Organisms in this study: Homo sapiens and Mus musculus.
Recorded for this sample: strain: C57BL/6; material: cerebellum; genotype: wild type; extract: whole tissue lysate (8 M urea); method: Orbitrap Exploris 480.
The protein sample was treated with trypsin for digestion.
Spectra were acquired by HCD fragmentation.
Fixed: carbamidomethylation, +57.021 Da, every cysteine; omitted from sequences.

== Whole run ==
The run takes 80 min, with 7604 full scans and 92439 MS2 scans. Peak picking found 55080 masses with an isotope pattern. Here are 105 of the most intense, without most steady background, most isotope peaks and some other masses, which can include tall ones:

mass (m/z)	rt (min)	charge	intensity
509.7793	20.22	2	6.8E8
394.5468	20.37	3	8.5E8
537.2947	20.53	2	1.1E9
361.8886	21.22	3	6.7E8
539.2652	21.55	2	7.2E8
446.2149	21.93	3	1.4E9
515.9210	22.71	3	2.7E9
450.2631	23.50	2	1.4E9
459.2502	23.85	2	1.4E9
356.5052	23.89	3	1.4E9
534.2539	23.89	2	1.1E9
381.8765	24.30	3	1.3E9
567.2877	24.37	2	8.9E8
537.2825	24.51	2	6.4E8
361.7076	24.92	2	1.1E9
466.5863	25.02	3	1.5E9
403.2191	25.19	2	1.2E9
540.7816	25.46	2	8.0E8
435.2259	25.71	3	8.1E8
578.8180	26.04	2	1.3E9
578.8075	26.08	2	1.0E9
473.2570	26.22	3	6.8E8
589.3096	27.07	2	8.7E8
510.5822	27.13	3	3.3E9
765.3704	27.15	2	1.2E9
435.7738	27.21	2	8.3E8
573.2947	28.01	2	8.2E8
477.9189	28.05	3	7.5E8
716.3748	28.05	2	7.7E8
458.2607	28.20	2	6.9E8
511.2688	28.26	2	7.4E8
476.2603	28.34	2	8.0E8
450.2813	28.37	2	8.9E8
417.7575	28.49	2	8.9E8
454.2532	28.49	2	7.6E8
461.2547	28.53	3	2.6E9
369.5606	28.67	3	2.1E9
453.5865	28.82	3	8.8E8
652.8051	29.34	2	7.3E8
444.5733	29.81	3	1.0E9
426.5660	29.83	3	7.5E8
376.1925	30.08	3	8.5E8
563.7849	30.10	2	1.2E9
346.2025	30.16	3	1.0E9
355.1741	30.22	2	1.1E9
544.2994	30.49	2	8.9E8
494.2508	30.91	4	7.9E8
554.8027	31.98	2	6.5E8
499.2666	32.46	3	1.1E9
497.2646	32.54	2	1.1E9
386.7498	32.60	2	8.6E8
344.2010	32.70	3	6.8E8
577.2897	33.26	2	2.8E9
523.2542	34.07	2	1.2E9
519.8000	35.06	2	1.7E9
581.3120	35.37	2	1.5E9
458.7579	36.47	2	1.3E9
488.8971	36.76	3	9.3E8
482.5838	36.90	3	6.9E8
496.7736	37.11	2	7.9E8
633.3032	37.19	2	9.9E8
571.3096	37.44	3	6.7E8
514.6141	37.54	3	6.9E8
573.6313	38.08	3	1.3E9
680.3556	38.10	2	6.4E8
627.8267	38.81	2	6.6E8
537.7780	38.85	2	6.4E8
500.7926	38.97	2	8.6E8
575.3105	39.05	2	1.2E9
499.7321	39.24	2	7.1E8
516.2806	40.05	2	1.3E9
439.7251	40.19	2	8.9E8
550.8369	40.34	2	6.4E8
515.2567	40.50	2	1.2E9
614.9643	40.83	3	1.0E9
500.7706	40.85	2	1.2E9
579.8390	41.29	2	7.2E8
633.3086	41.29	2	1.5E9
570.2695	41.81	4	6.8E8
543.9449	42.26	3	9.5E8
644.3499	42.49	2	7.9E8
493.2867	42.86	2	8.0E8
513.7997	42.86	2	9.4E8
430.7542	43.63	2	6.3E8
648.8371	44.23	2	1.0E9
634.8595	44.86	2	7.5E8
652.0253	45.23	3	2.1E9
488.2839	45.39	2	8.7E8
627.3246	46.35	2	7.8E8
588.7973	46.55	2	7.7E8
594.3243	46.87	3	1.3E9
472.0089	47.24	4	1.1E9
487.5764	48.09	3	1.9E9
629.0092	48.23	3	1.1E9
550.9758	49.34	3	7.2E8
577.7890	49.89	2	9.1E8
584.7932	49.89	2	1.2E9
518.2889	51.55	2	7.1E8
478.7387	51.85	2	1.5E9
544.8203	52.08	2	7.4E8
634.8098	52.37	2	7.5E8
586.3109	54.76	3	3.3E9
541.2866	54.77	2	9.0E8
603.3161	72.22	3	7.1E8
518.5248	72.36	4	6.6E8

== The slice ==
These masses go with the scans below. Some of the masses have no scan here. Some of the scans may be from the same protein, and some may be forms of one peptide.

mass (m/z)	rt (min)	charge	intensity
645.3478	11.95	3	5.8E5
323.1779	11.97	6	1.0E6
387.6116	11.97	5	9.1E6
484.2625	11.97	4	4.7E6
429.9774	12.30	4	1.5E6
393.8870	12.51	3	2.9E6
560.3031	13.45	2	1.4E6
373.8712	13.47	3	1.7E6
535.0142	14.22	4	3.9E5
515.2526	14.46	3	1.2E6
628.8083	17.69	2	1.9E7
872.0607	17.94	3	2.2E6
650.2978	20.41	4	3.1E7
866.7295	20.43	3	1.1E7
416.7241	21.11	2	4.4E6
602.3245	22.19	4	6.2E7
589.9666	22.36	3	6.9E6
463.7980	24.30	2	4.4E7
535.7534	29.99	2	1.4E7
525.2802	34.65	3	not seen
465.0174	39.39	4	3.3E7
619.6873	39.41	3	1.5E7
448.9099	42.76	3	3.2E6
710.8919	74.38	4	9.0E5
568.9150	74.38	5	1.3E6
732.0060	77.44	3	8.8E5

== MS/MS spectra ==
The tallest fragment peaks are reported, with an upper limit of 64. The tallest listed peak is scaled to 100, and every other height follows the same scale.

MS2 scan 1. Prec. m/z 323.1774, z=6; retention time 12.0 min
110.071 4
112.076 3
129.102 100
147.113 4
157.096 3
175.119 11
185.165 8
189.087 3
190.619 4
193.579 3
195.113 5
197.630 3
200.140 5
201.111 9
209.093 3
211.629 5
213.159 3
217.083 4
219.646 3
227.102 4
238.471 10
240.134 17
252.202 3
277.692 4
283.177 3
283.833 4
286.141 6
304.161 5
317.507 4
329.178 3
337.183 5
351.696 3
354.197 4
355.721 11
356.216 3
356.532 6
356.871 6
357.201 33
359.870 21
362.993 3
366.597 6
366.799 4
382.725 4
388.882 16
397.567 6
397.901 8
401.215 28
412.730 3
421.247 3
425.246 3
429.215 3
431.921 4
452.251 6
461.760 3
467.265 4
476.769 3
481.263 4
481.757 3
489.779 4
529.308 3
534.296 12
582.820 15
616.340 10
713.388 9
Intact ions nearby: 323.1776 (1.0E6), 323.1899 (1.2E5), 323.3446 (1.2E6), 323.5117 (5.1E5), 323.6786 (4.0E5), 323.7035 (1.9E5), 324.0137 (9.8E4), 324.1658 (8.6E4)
Potential peptides:
1) AKEPSEKPPEKPSKPER | confident
Source protein: Microtubule-associated protein 1A (Map1a, Q9QYR6)
Peaks accounted for:
  175.119 y1
  200.140 b2
  201.111 y3(2+)
  238.471 y6(3+)
  304.161 y2
  329.178 b3
  356.532 y9(3+)
  357.201 y6(2+)
  388.882 y10(3+)
  401.215 y3
  412.730 y7-NH3(2+)
  421.247 y7(2+)
  452.251 EKPP internal
  476.769 y8-H2O(2+)
  529.308 y4
  534.296 y9(2+)
  582.820 y10(2+)
  616.340 y5
  713.388 y6

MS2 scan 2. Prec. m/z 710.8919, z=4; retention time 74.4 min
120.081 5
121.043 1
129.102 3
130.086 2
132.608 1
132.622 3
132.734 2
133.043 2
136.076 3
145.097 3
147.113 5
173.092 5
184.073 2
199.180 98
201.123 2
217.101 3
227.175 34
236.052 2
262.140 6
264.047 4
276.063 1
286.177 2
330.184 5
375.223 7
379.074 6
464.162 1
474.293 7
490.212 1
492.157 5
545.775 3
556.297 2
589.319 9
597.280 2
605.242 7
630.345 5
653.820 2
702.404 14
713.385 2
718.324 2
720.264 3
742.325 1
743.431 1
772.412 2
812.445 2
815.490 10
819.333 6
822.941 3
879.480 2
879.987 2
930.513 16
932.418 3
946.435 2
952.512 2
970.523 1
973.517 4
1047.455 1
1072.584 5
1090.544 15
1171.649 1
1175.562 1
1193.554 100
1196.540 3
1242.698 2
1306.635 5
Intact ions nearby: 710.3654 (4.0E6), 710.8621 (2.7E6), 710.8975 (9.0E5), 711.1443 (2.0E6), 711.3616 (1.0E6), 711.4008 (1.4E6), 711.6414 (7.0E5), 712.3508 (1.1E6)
Potential peptides:
1) TALLDAAGVASLLTTAEAVVTEIPKEEK | fairly confident
Source protein: 60 kDa heat shock protein, mitochondrial (Hspd1, P63038)
Peaks accounted for:
  129.102 y1-H2O
  130.086 y1-NH3
  145.097 a2
  147.113 y1
  173.092 b2
  286.177 b3
  630.345 y5
  713.385 b8
  743.431 y6
  772.412 y14(2+)
  812.445 b9
  822.941 y15(2+)
  879.480 y16(2+)
  879.987 y16(2+) isotope
  952.512 b11-H2O
  970.523 b11
  973.517 y8
  1072.584 y9
  1171.649 y10
  1242.698 y11

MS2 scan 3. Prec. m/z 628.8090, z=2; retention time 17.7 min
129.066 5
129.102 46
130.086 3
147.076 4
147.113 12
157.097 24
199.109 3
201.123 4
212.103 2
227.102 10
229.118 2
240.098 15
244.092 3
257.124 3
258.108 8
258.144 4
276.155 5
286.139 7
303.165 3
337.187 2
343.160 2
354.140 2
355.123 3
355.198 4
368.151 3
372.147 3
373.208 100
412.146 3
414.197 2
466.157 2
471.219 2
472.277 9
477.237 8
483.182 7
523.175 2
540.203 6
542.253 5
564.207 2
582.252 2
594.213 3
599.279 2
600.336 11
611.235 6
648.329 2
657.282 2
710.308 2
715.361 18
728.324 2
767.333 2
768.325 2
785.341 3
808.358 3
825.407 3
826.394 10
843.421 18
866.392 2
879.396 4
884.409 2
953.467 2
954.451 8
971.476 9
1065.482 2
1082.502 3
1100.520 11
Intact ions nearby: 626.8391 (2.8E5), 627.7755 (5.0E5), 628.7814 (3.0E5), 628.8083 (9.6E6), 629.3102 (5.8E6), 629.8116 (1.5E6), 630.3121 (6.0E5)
Potential peptides:
1) GVEQQDGAVPEK | confident
Source protein: Microtubule-associated protein 1A (Map1a, Q9QYR6)
Peaks accounted for:
  129.066 GA internal
  129.102 a2
  130.086 y1-NH3
  147.113 y1
  157.097 b2
  199.109 PE-CO internal
  201.123 VE-CO internal
  227.102 PE internal
  229.118 VE internal
  240.098 EQ-H2O internal
  244.092 QD internal
  257.124 QQ internal
  258.108 EQ internal
  258.144 a3
  276.155 y2
  286.139 b3
  343.160 DGAV internal
  355.198 y3-H2O
  373.208 y3
  414.197 b4
  472.277 y4
  477.237 y9-H2O(2+)
  542.253 b5
  600.336 y6
  657.282 b6
  715.361 y7
  767.333 b8-H2O
  785.341 b8
  825.407 y8-H2O
  826.394 y8-NH3
  843.421 y8
  866.392 b9-H2O
  884.409 b9
  953.467 y9-H2O
  954.451 y9-NH3
  971.476 y9
  1082.502 y10-H2O
  1100.520 y10

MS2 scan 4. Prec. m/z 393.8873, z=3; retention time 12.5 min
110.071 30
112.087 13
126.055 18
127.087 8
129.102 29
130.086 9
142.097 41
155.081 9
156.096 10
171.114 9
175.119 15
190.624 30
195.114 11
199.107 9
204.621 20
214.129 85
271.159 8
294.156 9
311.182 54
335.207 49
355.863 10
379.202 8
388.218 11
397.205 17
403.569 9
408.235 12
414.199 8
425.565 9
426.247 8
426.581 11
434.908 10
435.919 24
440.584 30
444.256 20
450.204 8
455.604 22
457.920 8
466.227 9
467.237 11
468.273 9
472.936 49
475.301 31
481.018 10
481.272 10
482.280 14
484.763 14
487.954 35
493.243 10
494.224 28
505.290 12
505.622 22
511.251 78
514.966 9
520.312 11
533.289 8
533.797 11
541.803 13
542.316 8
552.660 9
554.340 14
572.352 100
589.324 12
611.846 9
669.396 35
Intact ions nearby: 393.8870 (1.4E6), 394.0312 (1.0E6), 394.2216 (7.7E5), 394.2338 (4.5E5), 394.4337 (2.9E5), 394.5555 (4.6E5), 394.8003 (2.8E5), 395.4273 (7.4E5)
Potential peptides:
1) PPTTNPPTARK | confident
Source protein: NADH dehydrogenase [ubiquinone] 1 alpha subcomplex subunit 12 (Ndufa12, Q7TMF3)
Peaks accounted for:
  112.087 immonium R-NH3
  129.102 y1-H2O
  130.086 y1-NH3
  195.114 b2
  335.207 y6(2+)
  379.202 b4-H2O
  388.218 prec-NH3(3+)
  397.205 b4
  414.199 PTTN internal
  426.247 PTAR internal
  475.301 y4
  484.763 y9-NH3(2+)
  493.243 b5-H2O
  494.224 b5-NH3
  511.251 b5
  533.289 y10-NH3(2+)
  541.803 y10(2+)
  554.340 y5-H2O
  572.352 y5
  669.396 y6

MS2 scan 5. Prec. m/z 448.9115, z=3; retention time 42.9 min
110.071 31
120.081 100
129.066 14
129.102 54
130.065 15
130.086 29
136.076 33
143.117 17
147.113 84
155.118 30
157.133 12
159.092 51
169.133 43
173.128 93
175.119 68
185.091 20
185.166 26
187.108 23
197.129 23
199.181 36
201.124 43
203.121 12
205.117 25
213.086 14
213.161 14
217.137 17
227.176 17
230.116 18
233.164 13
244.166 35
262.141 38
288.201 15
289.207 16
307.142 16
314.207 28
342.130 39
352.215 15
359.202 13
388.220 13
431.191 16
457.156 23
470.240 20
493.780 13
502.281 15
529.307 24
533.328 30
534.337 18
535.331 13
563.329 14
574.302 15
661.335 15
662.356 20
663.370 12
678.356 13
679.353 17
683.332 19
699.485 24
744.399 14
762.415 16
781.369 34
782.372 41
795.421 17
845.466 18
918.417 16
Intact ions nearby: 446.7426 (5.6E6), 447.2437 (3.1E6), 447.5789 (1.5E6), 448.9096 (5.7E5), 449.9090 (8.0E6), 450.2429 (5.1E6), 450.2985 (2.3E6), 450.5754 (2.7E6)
Potential peptides:
1) TVIIEQSWGSPK | confident
Source protein: 60 kDa heat shock protein, mitochondrial (Hspd1, P63038)
Peaks accounted for:
  129.102 y1-H2O
  130.086 y1-NH3
  147.113 y1
  159.092 immonium W
  173.128 a2
  201.124 b2
  244.166 y2
  314.207 b3
  388.220 y4
  574.302 y5
  661.335 y6

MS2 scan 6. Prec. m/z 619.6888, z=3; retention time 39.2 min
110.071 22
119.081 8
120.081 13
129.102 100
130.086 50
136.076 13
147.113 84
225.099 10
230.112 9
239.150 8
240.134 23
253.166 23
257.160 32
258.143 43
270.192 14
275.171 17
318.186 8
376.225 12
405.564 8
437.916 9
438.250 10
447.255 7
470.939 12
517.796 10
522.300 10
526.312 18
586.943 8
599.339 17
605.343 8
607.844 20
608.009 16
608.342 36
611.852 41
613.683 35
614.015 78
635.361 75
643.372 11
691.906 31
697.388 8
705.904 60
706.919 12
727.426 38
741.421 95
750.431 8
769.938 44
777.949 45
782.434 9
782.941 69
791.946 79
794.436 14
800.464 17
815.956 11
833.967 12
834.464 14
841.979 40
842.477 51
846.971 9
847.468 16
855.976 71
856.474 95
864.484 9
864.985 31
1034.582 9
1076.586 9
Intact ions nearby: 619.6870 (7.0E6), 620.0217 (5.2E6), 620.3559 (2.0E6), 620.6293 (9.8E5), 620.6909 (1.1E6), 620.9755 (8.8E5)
Potential peptides:
1) LRHLDFLRYPVATQK | confident
Source protein: Microtubule-associated protein 1A (Map1a, Q9QYR6)
Peaks accounted for:
  110.071 immonium H
  120.081 immonium F
  129.102 y1-H2O
  130.086 y1-NH3
  136.076 immonium Y
  147.113 y1
  230.112 TQ internal
  253.166 b2-NH3
  257.160 y2-H2O
  258.143 y2-NH3
  270.192 b2
  275.171 y2
  318.186 b5(2+)
  376.225 y3
  447.255 y4
  517.796 b8-NH3(2+)
  526.312 b8(2+)
  599.339 b9-NH3(2+)
  607.844 b9(2+)
  611.852 y10(2+)
  613.683 prec-H2O(3+)
  614.015 prec-NH3(3+)
  635.361 b5
  643.372 y6
  697.388 b11-NH3(2+)
  705.904 b11(2+)
  741.421 b12(2+)
  782.434 b6
  782.941 b13-H2O(2+)
  791.946 b13(2+)
  794.436 y13(2+)
  846.971 b14-H2O(2+)
  847.468 b14-NH3(2+)
  855.976 b14(2+)
  856.474 b14(2+) isotope
  1034.582 b8-NH3

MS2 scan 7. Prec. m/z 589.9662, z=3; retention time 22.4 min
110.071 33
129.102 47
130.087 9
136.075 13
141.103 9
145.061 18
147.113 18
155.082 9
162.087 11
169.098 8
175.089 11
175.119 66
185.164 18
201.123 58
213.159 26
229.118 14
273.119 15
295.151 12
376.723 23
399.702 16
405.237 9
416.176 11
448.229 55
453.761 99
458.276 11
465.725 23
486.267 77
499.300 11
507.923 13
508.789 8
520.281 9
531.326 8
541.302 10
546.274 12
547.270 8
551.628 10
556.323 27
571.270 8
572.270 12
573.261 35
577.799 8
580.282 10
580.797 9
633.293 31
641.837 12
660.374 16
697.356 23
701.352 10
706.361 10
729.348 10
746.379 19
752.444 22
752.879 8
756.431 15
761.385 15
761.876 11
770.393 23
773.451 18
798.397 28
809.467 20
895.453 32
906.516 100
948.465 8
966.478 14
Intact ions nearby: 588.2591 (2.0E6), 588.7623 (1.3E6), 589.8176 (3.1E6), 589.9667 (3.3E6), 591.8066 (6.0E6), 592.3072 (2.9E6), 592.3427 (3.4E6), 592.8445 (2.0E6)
Potential peptides:
1) DLEQKDEHLELRDK | confident
Source protein: Microtubule-associated protein 1A (Map1a, Q9QYR6)
Peaks accounted for:
  110.071 immonium H
  129.102 y1-H2O
  130.087 y1-NH3
  147.113 y1
  201.123 a2
  229.118 b2
  520.281 y8(2+)
  531.326 y4
  551.628 y13(3+)
  577.799 y9(2+)
  641.837 y10(2+)
  660.374 y5
  697.356 y11-NH3(2+)
  701.352 a6
  729.348 b6
  756.431 y6-NH3
  761.385 y12-H2O(2+)
  761.876 y12-NH3(2+)
  770.393 y12(2+)
  773.451 y6

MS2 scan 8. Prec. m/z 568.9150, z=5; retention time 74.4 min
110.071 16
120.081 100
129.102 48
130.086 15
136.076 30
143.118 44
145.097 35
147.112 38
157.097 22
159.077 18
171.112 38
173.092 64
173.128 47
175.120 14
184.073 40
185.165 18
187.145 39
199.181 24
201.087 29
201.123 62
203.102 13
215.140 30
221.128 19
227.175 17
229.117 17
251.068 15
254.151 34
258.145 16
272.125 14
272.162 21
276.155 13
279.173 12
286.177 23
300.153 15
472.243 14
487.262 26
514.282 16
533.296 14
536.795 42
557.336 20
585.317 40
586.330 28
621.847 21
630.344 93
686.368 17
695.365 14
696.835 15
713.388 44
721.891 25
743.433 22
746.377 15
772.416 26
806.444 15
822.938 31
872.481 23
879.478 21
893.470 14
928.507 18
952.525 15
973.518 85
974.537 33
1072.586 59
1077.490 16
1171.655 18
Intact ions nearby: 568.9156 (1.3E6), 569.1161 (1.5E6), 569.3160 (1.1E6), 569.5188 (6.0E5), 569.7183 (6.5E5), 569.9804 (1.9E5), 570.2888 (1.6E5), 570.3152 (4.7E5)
Same neutral mass as scan 2, at another charge and at about the same time. Shared peaks include scan 2's y5, y6, y8, y9, y10, y14(2+), y15(2+) and y16(2+).
Potential peptides:
1) TALLDAAGVASLLTTAEAVVTEIPKEEK | confident
Source protein: 60 kDa heat shock protein, mitochondrial (Hspd1, P63038)
Peaks accounted for:
  129.102 y1-H2O
  130.086 y1-NH3
  143.118 VA-CO internal
  145.097 a2
  147.112 y1
  157.097 GV internal
  159.077 AS internal
  171.112 VA internal
  173.092 b2
  173.128 SL-CO internal
  187.145 LT-CO internal
  199.181 LL-CO internal
  201.087 AE internal
  201.123 SL internal
  203.102 y3(2+)
  215.140 LT internal
  227.175 LL internal
  229.117 LD internal
  254.151 ASL-H2O internal
  258.145 y2-H2O
  272.125 AEA internal
  272.162 ASL internal
  276.155 y2
  286.177 b3
  300.153 LDA internal
  487.262 y8(2+)
  514.282 b5
  533.296 y4
  536.795 y9(2+)
  585.317 b6
  586.330 y10(2+)
  621.847 y11(2+)
  630.344 y5
  686.368 y12(2+)
  695.365 b8-H2O
  713.388 b8
  721.891 y13(2+)
  743.433 y6
  772.416 y14(2+)
  822.938 y15(2+)
  872.481 y7
  879.478 y16(2+)
  952.525 b11-H2O
  973.518 y8
  1072.586 y9
  1171.655 y10

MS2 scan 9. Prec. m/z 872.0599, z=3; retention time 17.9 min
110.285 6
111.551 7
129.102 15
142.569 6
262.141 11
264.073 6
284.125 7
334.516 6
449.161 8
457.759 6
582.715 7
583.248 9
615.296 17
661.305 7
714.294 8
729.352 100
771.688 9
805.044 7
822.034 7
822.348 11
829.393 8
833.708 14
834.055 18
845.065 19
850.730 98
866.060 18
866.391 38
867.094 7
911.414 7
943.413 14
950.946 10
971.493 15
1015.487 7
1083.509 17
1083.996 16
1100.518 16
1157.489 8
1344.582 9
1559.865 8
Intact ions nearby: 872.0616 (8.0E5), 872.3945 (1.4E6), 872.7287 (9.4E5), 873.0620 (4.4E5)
Potential peptides:
1) DSVM[Oxidation]HQKDEALDEENKPGGQQDK | fairly confident
Source protein: Microtubule-associated protein 1A (Map1a, Q9QYR6)
Peaks accounted for:
  129.102 y1-H2O
  262.141 y2
  284.125 b3-H2O
  583.248 PGGQQD internal
  615.296 y11(2+)
  714.294 b6
  729.352 y7
  771.688 y20(3+)
  822.348 b14(2+)
  829.393 y15(2+)
  850.730 prec-CH4SO(3+)
  866.060 prec-H2O(3+)
  866.391 prec-NH3(3+)
  943.413 b16(2+)
  950.946 y17(2+)
  971.493 y9
  1083.509 y19(2+)
  1100.518 y10
  1157.489 b10
  1344.582 y12

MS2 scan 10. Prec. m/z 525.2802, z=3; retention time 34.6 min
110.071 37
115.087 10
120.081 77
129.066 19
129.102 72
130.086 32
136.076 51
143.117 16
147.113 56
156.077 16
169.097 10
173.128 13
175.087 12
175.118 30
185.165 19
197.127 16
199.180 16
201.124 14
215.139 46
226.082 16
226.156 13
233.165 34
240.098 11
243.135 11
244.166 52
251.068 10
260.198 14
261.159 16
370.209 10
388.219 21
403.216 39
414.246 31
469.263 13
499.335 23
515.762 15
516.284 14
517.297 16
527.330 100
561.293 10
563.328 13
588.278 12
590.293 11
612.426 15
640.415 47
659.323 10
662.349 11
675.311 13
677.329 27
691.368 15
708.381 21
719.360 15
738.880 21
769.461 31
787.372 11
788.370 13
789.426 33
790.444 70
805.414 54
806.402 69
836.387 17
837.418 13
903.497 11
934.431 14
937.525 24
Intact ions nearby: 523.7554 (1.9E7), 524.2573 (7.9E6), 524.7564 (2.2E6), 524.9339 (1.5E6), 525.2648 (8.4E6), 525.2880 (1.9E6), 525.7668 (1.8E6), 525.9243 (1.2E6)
Against scan 5, the neutral mass is about 229.11 Da heavier. The peaks in common include scan 5's y1, y2 and y4.
Potential peptides:
1) GRTVIIEQSW[Oxidation]GSPK | fairly confident
Source protein: 60 kDa heat shock protein, mitochondrial (Hspd1, P63038)
Peaks accounted for:
  129.102 y1-H2O
  130.086 y1-NH3
  147.113 y1
  226.156 y2-H2O
  244.166 y2
  370.209 y4-H2O
  388.219 y4
  414.246 b4
  499.335 a5
  527.330 b5
  590.293 y5
  640.415 b6
  677.329 y6
  769.461 b7
  787.372 y7-H2O
  934.431 y8

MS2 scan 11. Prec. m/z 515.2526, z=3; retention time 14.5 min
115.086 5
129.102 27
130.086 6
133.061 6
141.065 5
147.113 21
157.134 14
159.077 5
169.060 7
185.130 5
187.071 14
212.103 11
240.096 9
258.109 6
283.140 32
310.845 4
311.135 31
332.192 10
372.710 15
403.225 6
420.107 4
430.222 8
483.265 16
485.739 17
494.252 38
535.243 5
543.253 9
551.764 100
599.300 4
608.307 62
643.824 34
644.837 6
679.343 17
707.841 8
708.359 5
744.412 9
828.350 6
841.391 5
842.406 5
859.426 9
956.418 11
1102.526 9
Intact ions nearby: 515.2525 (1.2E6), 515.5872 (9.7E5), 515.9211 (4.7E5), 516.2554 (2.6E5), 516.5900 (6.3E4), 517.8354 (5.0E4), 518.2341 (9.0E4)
Potential peptides:
1) EGAALDQDNRAAGQK | confident
Source protein: Microtubule-associated protein 1A (Map1a, Q9QYR6)
Peaks accounted for:
  129.102 y1-H2O
  130.086 y1-NH3
  147.113 y1
  159.077 a2
  169.060 b2-H2O
  187.071 b2
  240.096 b3-H2O
  258.109 b3
  311.135 b4-H2O
  332.192 y3
  372.710 y7(2+)
  403.225 y4
  430.222 y8(2+)
  485.739 y9-NH3(2+)
  494.252 y9(2+)
  543.253 y10-NH3(2+)
  551.764 y10(2+)
  599.300 y11-H2O(2+)
  608.307 y11(2+)
  643.824 y12(2+)
  679.343 y13(2+)
  744.412 y7
  842.406 y8-NH3
  859.426 y8
  1102.526 y10

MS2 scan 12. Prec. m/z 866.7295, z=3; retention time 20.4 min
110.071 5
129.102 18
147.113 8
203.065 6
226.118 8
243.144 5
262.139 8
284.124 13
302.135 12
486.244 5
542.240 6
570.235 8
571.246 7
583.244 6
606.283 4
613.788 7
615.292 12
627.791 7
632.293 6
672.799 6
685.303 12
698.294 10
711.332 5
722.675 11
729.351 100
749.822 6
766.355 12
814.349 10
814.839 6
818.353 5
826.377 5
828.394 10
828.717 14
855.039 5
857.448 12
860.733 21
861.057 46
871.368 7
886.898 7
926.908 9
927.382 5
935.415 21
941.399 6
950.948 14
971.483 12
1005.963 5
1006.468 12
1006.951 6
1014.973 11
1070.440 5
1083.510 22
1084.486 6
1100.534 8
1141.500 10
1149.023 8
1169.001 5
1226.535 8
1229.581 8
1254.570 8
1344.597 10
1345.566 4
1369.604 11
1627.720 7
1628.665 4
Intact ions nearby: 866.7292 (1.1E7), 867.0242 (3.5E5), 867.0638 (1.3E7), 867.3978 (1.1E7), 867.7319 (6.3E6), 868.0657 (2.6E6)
Against scan 9, this peptide measures about 15.99 Da lighter. Shared peaks include that scan's y2, y7, y9, y10, y11(2+), y12, y17(2+) and y19(2+). Shifted by that mass, divided by the ion's charge: that scan's b6 to 698.294, b10 to 1141.500, b14(2+) to 814.349, b16(2+) to 935.415, y20(3+) to 766.355.
Potential peptides:
1) DSVMHQKDEALDEENKPGGQQDK | confident
Source protein: Microtubule-associated protein 1A (Map1a, Q9QYR6)
Peaks accounted for:
  110.071 immonium H
  129.102 y1-H2O
  147.113 y1
  203.065 b2
  243.144 NK internal
  262.139 y2
  284.124 b3-H2O
  302.135 b3
  486.244 y9(2+)
  542.240 a5
  570.235 b5
  571.246 b10(2+)
  583.244 PGGQQD internal
  606.283 y11-H2O(2+)
  615.292 y11(2+)
  627.791 b11(2+)
  632.293 y6
  672.799 y12(2+)
  685.303 b12(2+)
  698.294 b6
  711.332 y7-H2O
  729.351 y7
  749.822 b13(2+)
  766.355 y20(3+)
  814.349 b14(2+)
  826.377 b7
  857.448 y8
  860.733 prec-H2O(3+)
  861.057 prec-NH3(3+)
  871.368 b15(2+)
  886.898 y16(2+)
  926.908 b16-NH3(2+)
  935.415 b16(2+)
  941.399 b8
  950.948 y17(2+)
  971.483 y9
  1005.963 y18-H2O(2+)
  1006.468 y18-NH3(2+)
  1014.973 y18(2+)
  1070.440 b9
  1083.510 y19(2+)
  1100.534 y10
  1141.500 b10
  1149.023 y20(2+)
  1169.001 b21(2+)
  1226.535 b22(2+)
  1229.581 y11
  1254.570 b11
  1344.597 y12
  1369.604 b12
  1627.720 b14

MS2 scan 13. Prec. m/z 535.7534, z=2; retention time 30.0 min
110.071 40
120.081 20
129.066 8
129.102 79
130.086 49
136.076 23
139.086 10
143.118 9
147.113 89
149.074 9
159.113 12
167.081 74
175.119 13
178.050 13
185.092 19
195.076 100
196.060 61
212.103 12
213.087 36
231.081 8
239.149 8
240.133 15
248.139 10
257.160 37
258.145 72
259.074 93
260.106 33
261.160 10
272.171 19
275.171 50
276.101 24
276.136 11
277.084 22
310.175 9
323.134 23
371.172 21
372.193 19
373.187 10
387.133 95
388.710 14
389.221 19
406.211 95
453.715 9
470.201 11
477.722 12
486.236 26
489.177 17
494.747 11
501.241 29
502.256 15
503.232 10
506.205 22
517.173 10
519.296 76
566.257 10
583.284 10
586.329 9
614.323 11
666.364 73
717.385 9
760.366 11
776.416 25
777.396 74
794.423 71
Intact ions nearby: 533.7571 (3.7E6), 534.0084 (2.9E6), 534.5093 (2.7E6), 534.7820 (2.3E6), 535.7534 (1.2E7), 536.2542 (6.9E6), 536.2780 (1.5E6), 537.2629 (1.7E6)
Potential peptides:
1) EM[Oxidation]QFLMQK | confident
Source protein: Microtubule-associated protein 1A (Map1a, Q9QYR6)
Peaks accounted for:
  120.081 immonium F
  129.102 y1-H2O
  130.086 y1-NH3
  147.113 y1
  213.087 b2-CH4SO
  248.139 QF-CO internal
  257.160 y2-H2O
  258.145 y2-NH3
  259.074 b2-H2O
  260.106 MQ internal
  261.160 FL internal
  275.171 y2
  276.101 M[Oxidation]Q internal
  276.136 QF internal
  277.084 b2
  373.187 LMQ internal
  387.133 b3-H2O
  389.221 QFL internal
  406.211 y3
  519.296 y4
  666.364 y5
  777.396 y6-NH3
  794.423 y6

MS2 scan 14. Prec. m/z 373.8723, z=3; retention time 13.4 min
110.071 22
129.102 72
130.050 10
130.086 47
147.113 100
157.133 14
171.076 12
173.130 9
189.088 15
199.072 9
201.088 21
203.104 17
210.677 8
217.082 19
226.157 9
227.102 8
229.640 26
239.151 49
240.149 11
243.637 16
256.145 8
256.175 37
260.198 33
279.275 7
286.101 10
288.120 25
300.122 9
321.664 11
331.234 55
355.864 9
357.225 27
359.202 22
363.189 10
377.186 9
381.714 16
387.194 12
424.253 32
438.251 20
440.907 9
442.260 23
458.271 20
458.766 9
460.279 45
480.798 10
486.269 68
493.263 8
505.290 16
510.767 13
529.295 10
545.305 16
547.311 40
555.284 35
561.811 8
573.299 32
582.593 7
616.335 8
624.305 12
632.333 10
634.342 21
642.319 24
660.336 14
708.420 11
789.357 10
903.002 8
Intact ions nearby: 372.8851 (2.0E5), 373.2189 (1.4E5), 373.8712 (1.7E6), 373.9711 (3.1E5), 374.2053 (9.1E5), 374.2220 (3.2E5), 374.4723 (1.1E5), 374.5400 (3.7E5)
Potential peptides:
1) VRTESSEALK | confident
Source protein: Microtubule-associated protein 1A (Map1a, Q9QYR6)
Peaks accounted for:
  129.102 y1-H2O
  130.086 y1-NH3
  147.113 y1
  189.088 ES-CO internal
  199.072 ES-H2O internal
  201.088 EA internal
  217.082 ES internal
  239.151 b2-NH3
  243.637 b4(2+)
  256.175 b2
  260.198 y2
  288.120 SEA internal
  321.664 b6-H2O(2+)
  331.234 y3
  357.225 b3
  442.260 y4-H2O
  458.271 a4
  460.279 y4
  486.269 b4
  510.767 y9(2+)
  529.295 y5-H2O
  545.305 a5
  547.311 y5
  555.284 b5-H2O
  573.299 b5
  616.335 y6-H2O
  632.333 a6
  634.342 y6
  642.319 b6-H2O
  660.336 b6

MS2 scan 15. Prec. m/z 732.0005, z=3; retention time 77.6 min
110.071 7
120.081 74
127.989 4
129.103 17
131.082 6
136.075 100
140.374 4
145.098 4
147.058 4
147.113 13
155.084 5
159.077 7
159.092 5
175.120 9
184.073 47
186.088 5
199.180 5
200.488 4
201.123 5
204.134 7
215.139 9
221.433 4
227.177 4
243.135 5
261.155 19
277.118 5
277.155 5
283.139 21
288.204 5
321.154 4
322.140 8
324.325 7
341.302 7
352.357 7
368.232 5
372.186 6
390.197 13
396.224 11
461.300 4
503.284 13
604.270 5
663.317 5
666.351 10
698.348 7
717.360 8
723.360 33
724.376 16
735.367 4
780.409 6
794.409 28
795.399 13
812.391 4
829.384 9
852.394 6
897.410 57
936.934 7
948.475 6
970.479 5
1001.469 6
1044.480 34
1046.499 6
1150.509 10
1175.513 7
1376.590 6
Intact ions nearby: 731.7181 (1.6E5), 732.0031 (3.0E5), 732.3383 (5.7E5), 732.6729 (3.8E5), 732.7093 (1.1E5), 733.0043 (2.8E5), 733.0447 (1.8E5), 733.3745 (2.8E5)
Potential peptides: no reliable match

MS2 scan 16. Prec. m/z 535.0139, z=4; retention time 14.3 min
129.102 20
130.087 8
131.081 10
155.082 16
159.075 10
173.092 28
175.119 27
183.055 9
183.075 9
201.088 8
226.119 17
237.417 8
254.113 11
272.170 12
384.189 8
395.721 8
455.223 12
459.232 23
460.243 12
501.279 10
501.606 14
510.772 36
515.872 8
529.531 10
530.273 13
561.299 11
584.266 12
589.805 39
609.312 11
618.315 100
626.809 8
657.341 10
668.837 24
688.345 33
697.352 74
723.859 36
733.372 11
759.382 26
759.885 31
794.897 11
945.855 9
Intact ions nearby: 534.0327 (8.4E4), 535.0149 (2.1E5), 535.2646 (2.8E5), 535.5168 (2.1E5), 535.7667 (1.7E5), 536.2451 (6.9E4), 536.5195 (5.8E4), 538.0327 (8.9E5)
Potential peptides:
1) EAAGTTAAAGTGGTTEQPPRHR | fairly confident
Source protein: U4/U6.U5 tri-snRNP-associated protein 1 (Sart1, Q9Z315)
Peaks accounted for:
  131.081 GT-CO internal
  159.075 GT internal
  173.092 a2
  175.119 y1
  183.075 b2-H2O
  201.088 b2
  226.119 QP internal
  254.113 b3-H2O
  395.721 y6(2+)
  460.243 y7(2+)
  510.772 y8(2+)
  561.299 y9(2+)
  584.266 b7-H2O
  589.805 y10(2+)
  609.312 y11-H2O(2+)
  618.315 y11(2+)
  668.837 y12(2+)
  688.345 y13-H2O(2+)
  697.352 y13(2+)
  723.859 y14-H2O(2+)
  759.382 y15-H2O(2+)
  759.885 y15-NH3(2+)
  794.897 y16-H2O(2+)

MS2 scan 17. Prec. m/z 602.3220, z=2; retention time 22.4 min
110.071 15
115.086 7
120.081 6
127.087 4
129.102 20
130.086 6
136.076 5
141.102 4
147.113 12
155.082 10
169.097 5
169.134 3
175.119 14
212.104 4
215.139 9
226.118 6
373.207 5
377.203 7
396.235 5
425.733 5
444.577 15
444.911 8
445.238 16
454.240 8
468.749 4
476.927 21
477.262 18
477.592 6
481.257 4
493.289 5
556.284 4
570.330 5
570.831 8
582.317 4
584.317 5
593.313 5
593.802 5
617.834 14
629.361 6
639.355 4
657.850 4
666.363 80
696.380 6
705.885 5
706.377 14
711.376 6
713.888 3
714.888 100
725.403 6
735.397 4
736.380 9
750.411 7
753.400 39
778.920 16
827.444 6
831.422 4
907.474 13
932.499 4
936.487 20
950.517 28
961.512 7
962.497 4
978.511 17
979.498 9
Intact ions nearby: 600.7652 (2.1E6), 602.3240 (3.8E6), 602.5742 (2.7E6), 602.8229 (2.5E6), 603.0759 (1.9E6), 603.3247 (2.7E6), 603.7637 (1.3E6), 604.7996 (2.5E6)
Potential peptides:
1) ELGFQGKAPEK | tentative
Source protein: Microtubule-associated protein 1A (Map1a, Q9QYR6), if the peptide is right
Peaks accounted for:
  120.081 immonium F
  129.102 y1-H2O
  130.086 y1-NH3
  147.113 y1
  215.139 a2
  373.207 y3
  481.257 y9(2+)
  593.313 prec-H2O(2+)
  593.802 prec-NH3(2+)
  629.361 y6
  961.512 y9

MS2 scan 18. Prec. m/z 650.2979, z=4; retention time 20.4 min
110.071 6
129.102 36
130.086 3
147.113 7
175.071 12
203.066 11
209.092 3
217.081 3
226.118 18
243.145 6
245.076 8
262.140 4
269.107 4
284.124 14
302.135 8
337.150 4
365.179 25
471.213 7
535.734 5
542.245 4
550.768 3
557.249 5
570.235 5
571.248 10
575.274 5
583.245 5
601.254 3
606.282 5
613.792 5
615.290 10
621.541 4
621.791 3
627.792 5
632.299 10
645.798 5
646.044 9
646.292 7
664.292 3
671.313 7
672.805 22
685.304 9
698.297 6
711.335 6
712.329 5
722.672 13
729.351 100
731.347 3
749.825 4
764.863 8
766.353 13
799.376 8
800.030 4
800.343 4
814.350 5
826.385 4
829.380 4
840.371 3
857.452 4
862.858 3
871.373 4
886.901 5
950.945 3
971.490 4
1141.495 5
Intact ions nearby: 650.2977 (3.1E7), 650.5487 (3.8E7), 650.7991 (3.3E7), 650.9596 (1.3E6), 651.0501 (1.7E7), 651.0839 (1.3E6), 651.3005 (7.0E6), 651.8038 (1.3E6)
The same neutral mass as scan 12, in a different charge state and at about the same time. Recurring here: scan 12's y7, y8, y9, y11(2+), y12(2+), y16(2+), y17(2+) and y20(3+).
Potential peptides:
1) DSVMHQKDEALDEENKPGGQQDK | confident
Source protein: Microtubule-associated protein 1A (Map1a, Q9QYR6)
Peaks accounted for:
  110.071 immonium H
  129.102 y1-H2O
  130.086 y1-NH3
  147.113 y1
  175.071 a2
  203.066 b2
  217.081 DE-CO internal
  243.145 NK internal
  245.076 DE internal
  262.140 y2
  269.107 MH internal
  284.124 b3-H2O
  302.135 b3
  365.179 y7(2+)
  471.213 b8(2+)
  535.734 b9(2+)
  550.768 y10(2+)
  570.235 b5
  571.248 b10(2+)
  575.274 y5
  583.245 PGGQQD internal
  606.282 y11-H2O(2+)
  615.290 y11(2+)
  621.541 y22(4+)
  621.791 y22(4+) isotope
  627.792 b11(2+)
  632.299 y6
  645.798 prec-H2O(4+)
  646.044 prec-NH3(4+)
  646.292 prec-NH3(4+) isotope
  664.292 y12-NH3(2+)
  672.805 y12(2+)
  685.304 b12(2+)
  698.297 b6
  711.335 y7-H2O
  712.329 y7-NH3
  722.672 y19(3+)
  729.351 y7
  749.825 b13(2+)
  764.863 y14(2+)
  766.353 y20(3+)
  799.376 y21(3+)
  814.350 b14(2+)
  826.385 b7
  829.380 y15(2+)
  857.452 y8
  862.858 b15-NH3(2+)
  871.373 b15(2+)
  886.901 y16(2+)
  950.945 y17(2+)
  971.490 y9
  1141.495 b10

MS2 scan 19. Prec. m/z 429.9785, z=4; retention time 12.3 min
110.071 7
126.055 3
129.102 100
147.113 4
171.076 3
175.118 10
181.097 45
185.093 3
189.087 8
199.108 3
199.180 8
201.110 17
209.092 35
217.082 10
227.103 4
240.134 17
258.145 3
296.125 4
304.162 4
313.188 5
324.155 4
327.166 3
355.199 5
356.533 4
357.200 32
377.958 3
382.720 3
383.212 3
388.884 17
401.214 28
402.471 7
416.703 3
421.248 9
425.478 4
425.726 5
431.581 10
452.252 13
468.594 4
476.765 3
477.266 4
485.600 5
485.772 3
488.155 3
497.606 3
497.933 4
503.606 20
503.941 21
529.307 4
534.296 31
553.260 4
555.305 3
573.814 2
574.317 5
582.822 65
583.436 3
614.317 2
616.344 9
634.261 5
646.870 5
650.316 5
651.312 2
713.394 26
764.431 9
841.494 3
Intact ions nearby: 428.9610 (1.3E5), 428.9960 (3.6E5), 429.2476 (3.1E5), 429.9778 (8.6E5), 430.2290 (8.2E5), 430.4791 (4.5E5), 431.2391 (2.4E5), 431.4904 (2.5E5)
Potential peptides: unassigned

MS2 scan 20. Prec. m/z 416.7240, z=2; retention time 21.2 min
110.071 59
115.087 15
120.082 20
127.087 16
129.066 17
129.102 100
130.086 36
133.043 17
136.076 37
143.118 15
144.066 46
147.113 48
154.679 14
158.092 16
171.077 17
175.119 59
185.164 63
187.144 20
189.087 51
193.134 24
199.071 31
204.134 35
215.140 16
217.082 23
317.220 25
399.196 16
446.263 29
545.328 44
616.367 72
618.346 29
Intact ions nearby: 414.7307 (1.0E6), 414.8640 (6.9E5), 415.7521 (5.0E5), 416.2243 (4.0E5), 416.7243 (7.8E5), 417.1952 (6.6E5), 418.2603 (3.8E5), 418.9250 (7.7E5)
Potential peptides:
1) DTAVELGK | confident
Source protein: Microtubule-associated protein 1A (Map1a, Q9QYR6)
Peaks accounted for:
  129.102 y1-H2O
  130.086 y1-NH3
  147.113 y1
  189.087 a2
  199.071 b2-H2O
  204.134 y2
  217.082 b2
  317.220 y3
  446.263 y4
  545.328 y5
  616.367 y6

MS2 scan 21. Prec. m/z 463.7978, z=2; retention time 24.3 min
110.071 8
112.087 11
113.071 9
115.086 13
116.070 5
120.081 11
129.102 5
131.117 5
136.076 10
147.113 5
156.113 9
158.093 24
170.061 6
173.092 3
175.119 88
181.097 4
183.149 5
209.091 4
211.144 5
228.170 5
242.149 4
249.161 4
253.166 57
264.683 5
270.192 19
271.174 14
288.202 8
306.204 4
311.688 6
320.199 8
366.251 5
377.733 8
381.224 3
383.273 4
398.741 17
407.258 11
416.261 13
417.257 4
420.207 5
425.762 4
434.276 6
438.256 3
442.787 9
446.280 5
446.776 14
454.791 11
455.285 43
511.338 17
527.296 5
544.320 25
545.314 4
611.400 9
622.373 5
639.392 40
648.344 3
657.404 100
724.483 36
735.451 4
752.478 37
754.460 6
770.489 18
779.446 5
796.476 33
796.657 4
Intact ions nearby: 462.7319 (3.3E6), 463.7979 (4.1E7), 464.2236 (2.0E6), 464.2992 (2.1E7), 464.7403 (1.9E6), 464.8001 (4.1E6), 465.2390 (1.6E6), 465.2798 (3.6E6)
Potential peptides:
1) LRLQQLR | fairly confident
Peaks accounted for:
  112.087 immonium R-NH3
  158.093 y1-NH3
  175.119 y1
  242.149 LQ internal
  253.166 b2-NH3
  270.192 b2
  271.174 y2-NH3
  288.202 y2
  311.688 b5-NH3(2+)
  320.199 b5(2+)
  366.251 b3-NH3
  383.273 b3
  398.741 y6-NH3(2+)
  407.258 y6(2+)
  416.261 y3
  454.791 prec-H2O(2+)
  455.285 prec-NH3(2+)
  511.338 b4
  527.296 y4-NH3
  544.320 y4
  611.400 a5
  622.373 b5-NH3
  639.392 b5
  657.404 y5
  724.483 a6
  735.451 b6-NH3
  752.478 b6
  796.476 y6-NH3

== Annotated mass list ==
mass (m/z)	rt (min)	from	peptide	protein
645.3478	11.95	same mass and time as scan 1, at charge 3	AKEPSEKPPEKPSKPER	Map1a
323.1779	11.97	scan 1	AKEPSEKPPEKPSKPER	Map1a
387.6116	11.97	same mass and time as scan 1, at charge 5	AKEPSEKPPEKPSKPER	Map1a
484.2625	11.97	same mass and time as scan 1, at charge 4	AKEPSEKPPEKPSKPER	Map1a
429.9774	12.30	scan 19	no label	-
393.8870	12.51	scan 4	PPTTNPPTARK	Ndufa12
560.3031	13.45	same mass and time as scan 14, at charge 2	VRTESSEALK	Map1a
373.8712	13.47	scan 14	VRTESSEALK	Map1a
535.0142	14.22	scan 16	EAAGTTAAAGTGGTTEQPPRHR	Sart1
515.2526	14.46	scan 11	EGAALDQDNRAAGQK	Map1a
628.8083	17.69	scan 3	GVEQQDGAVPEK	Map1a
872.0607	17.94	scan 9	DSVM[Oxidation]HQKDEALDEENKPGGQQDK	Map1a
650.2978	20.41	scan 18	DSVMHQKDEALDEENKPGGQQDK	Map1a
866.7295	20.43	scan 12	DSVMHQKDEALDEENKPGGQQDK	Map1a
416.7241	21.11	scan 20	DTAVELGK	Map1a
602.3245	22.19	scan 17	ELGFQGKAPEK (only a guess)	Map1a, if the peptide is right
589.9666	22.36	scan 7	DLEQKDEHLELRDK	Map1a
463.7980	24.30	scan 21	LRLQQLR	-
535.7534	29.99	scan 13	EM[Oxidation]QFLMQK	Map1a
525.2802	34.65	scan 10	GRTVIIEQSW[Oxidation]GSPK	Hspd1
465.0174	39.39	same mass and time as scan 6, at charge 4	LRHLDFLRYPVATQK	Map1a
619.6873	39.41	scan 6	LRHLDFLRYPVATQK	Map1a
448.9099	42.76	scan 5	TVIIEQSWGSPK	Hspd1
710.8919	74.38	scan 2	TALLDAAGVASLLTTAEAVVTEIPKEEK	Hspd1
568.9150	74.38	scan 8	TALLDAAGVASLLTTAEAVVTEIPKEEK	Hspd1
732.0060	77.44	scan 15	no label	-

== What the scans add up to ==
- Scans 1, 3, 6, 7, 9, 11, 12, 13, 14, 18 and 20: 9 peptides of Microtubule-associated protein 1A (Map1a, Q9QYR6). These scans cover residues 211-218, 283-297, 363-389, 1369-1391, 1404-1411, 1458-1471, 1533-1547 and 1586-1597 of its 2776 residues. Scan 17 may belong here too.
- Scans 2, 5, 8 and 10: 3 peptides of 60 kDa heat shock protein, mitochondrial (Hspd1, P63038). These scans cover residues 59-72 and 527-554 of its 573 residues.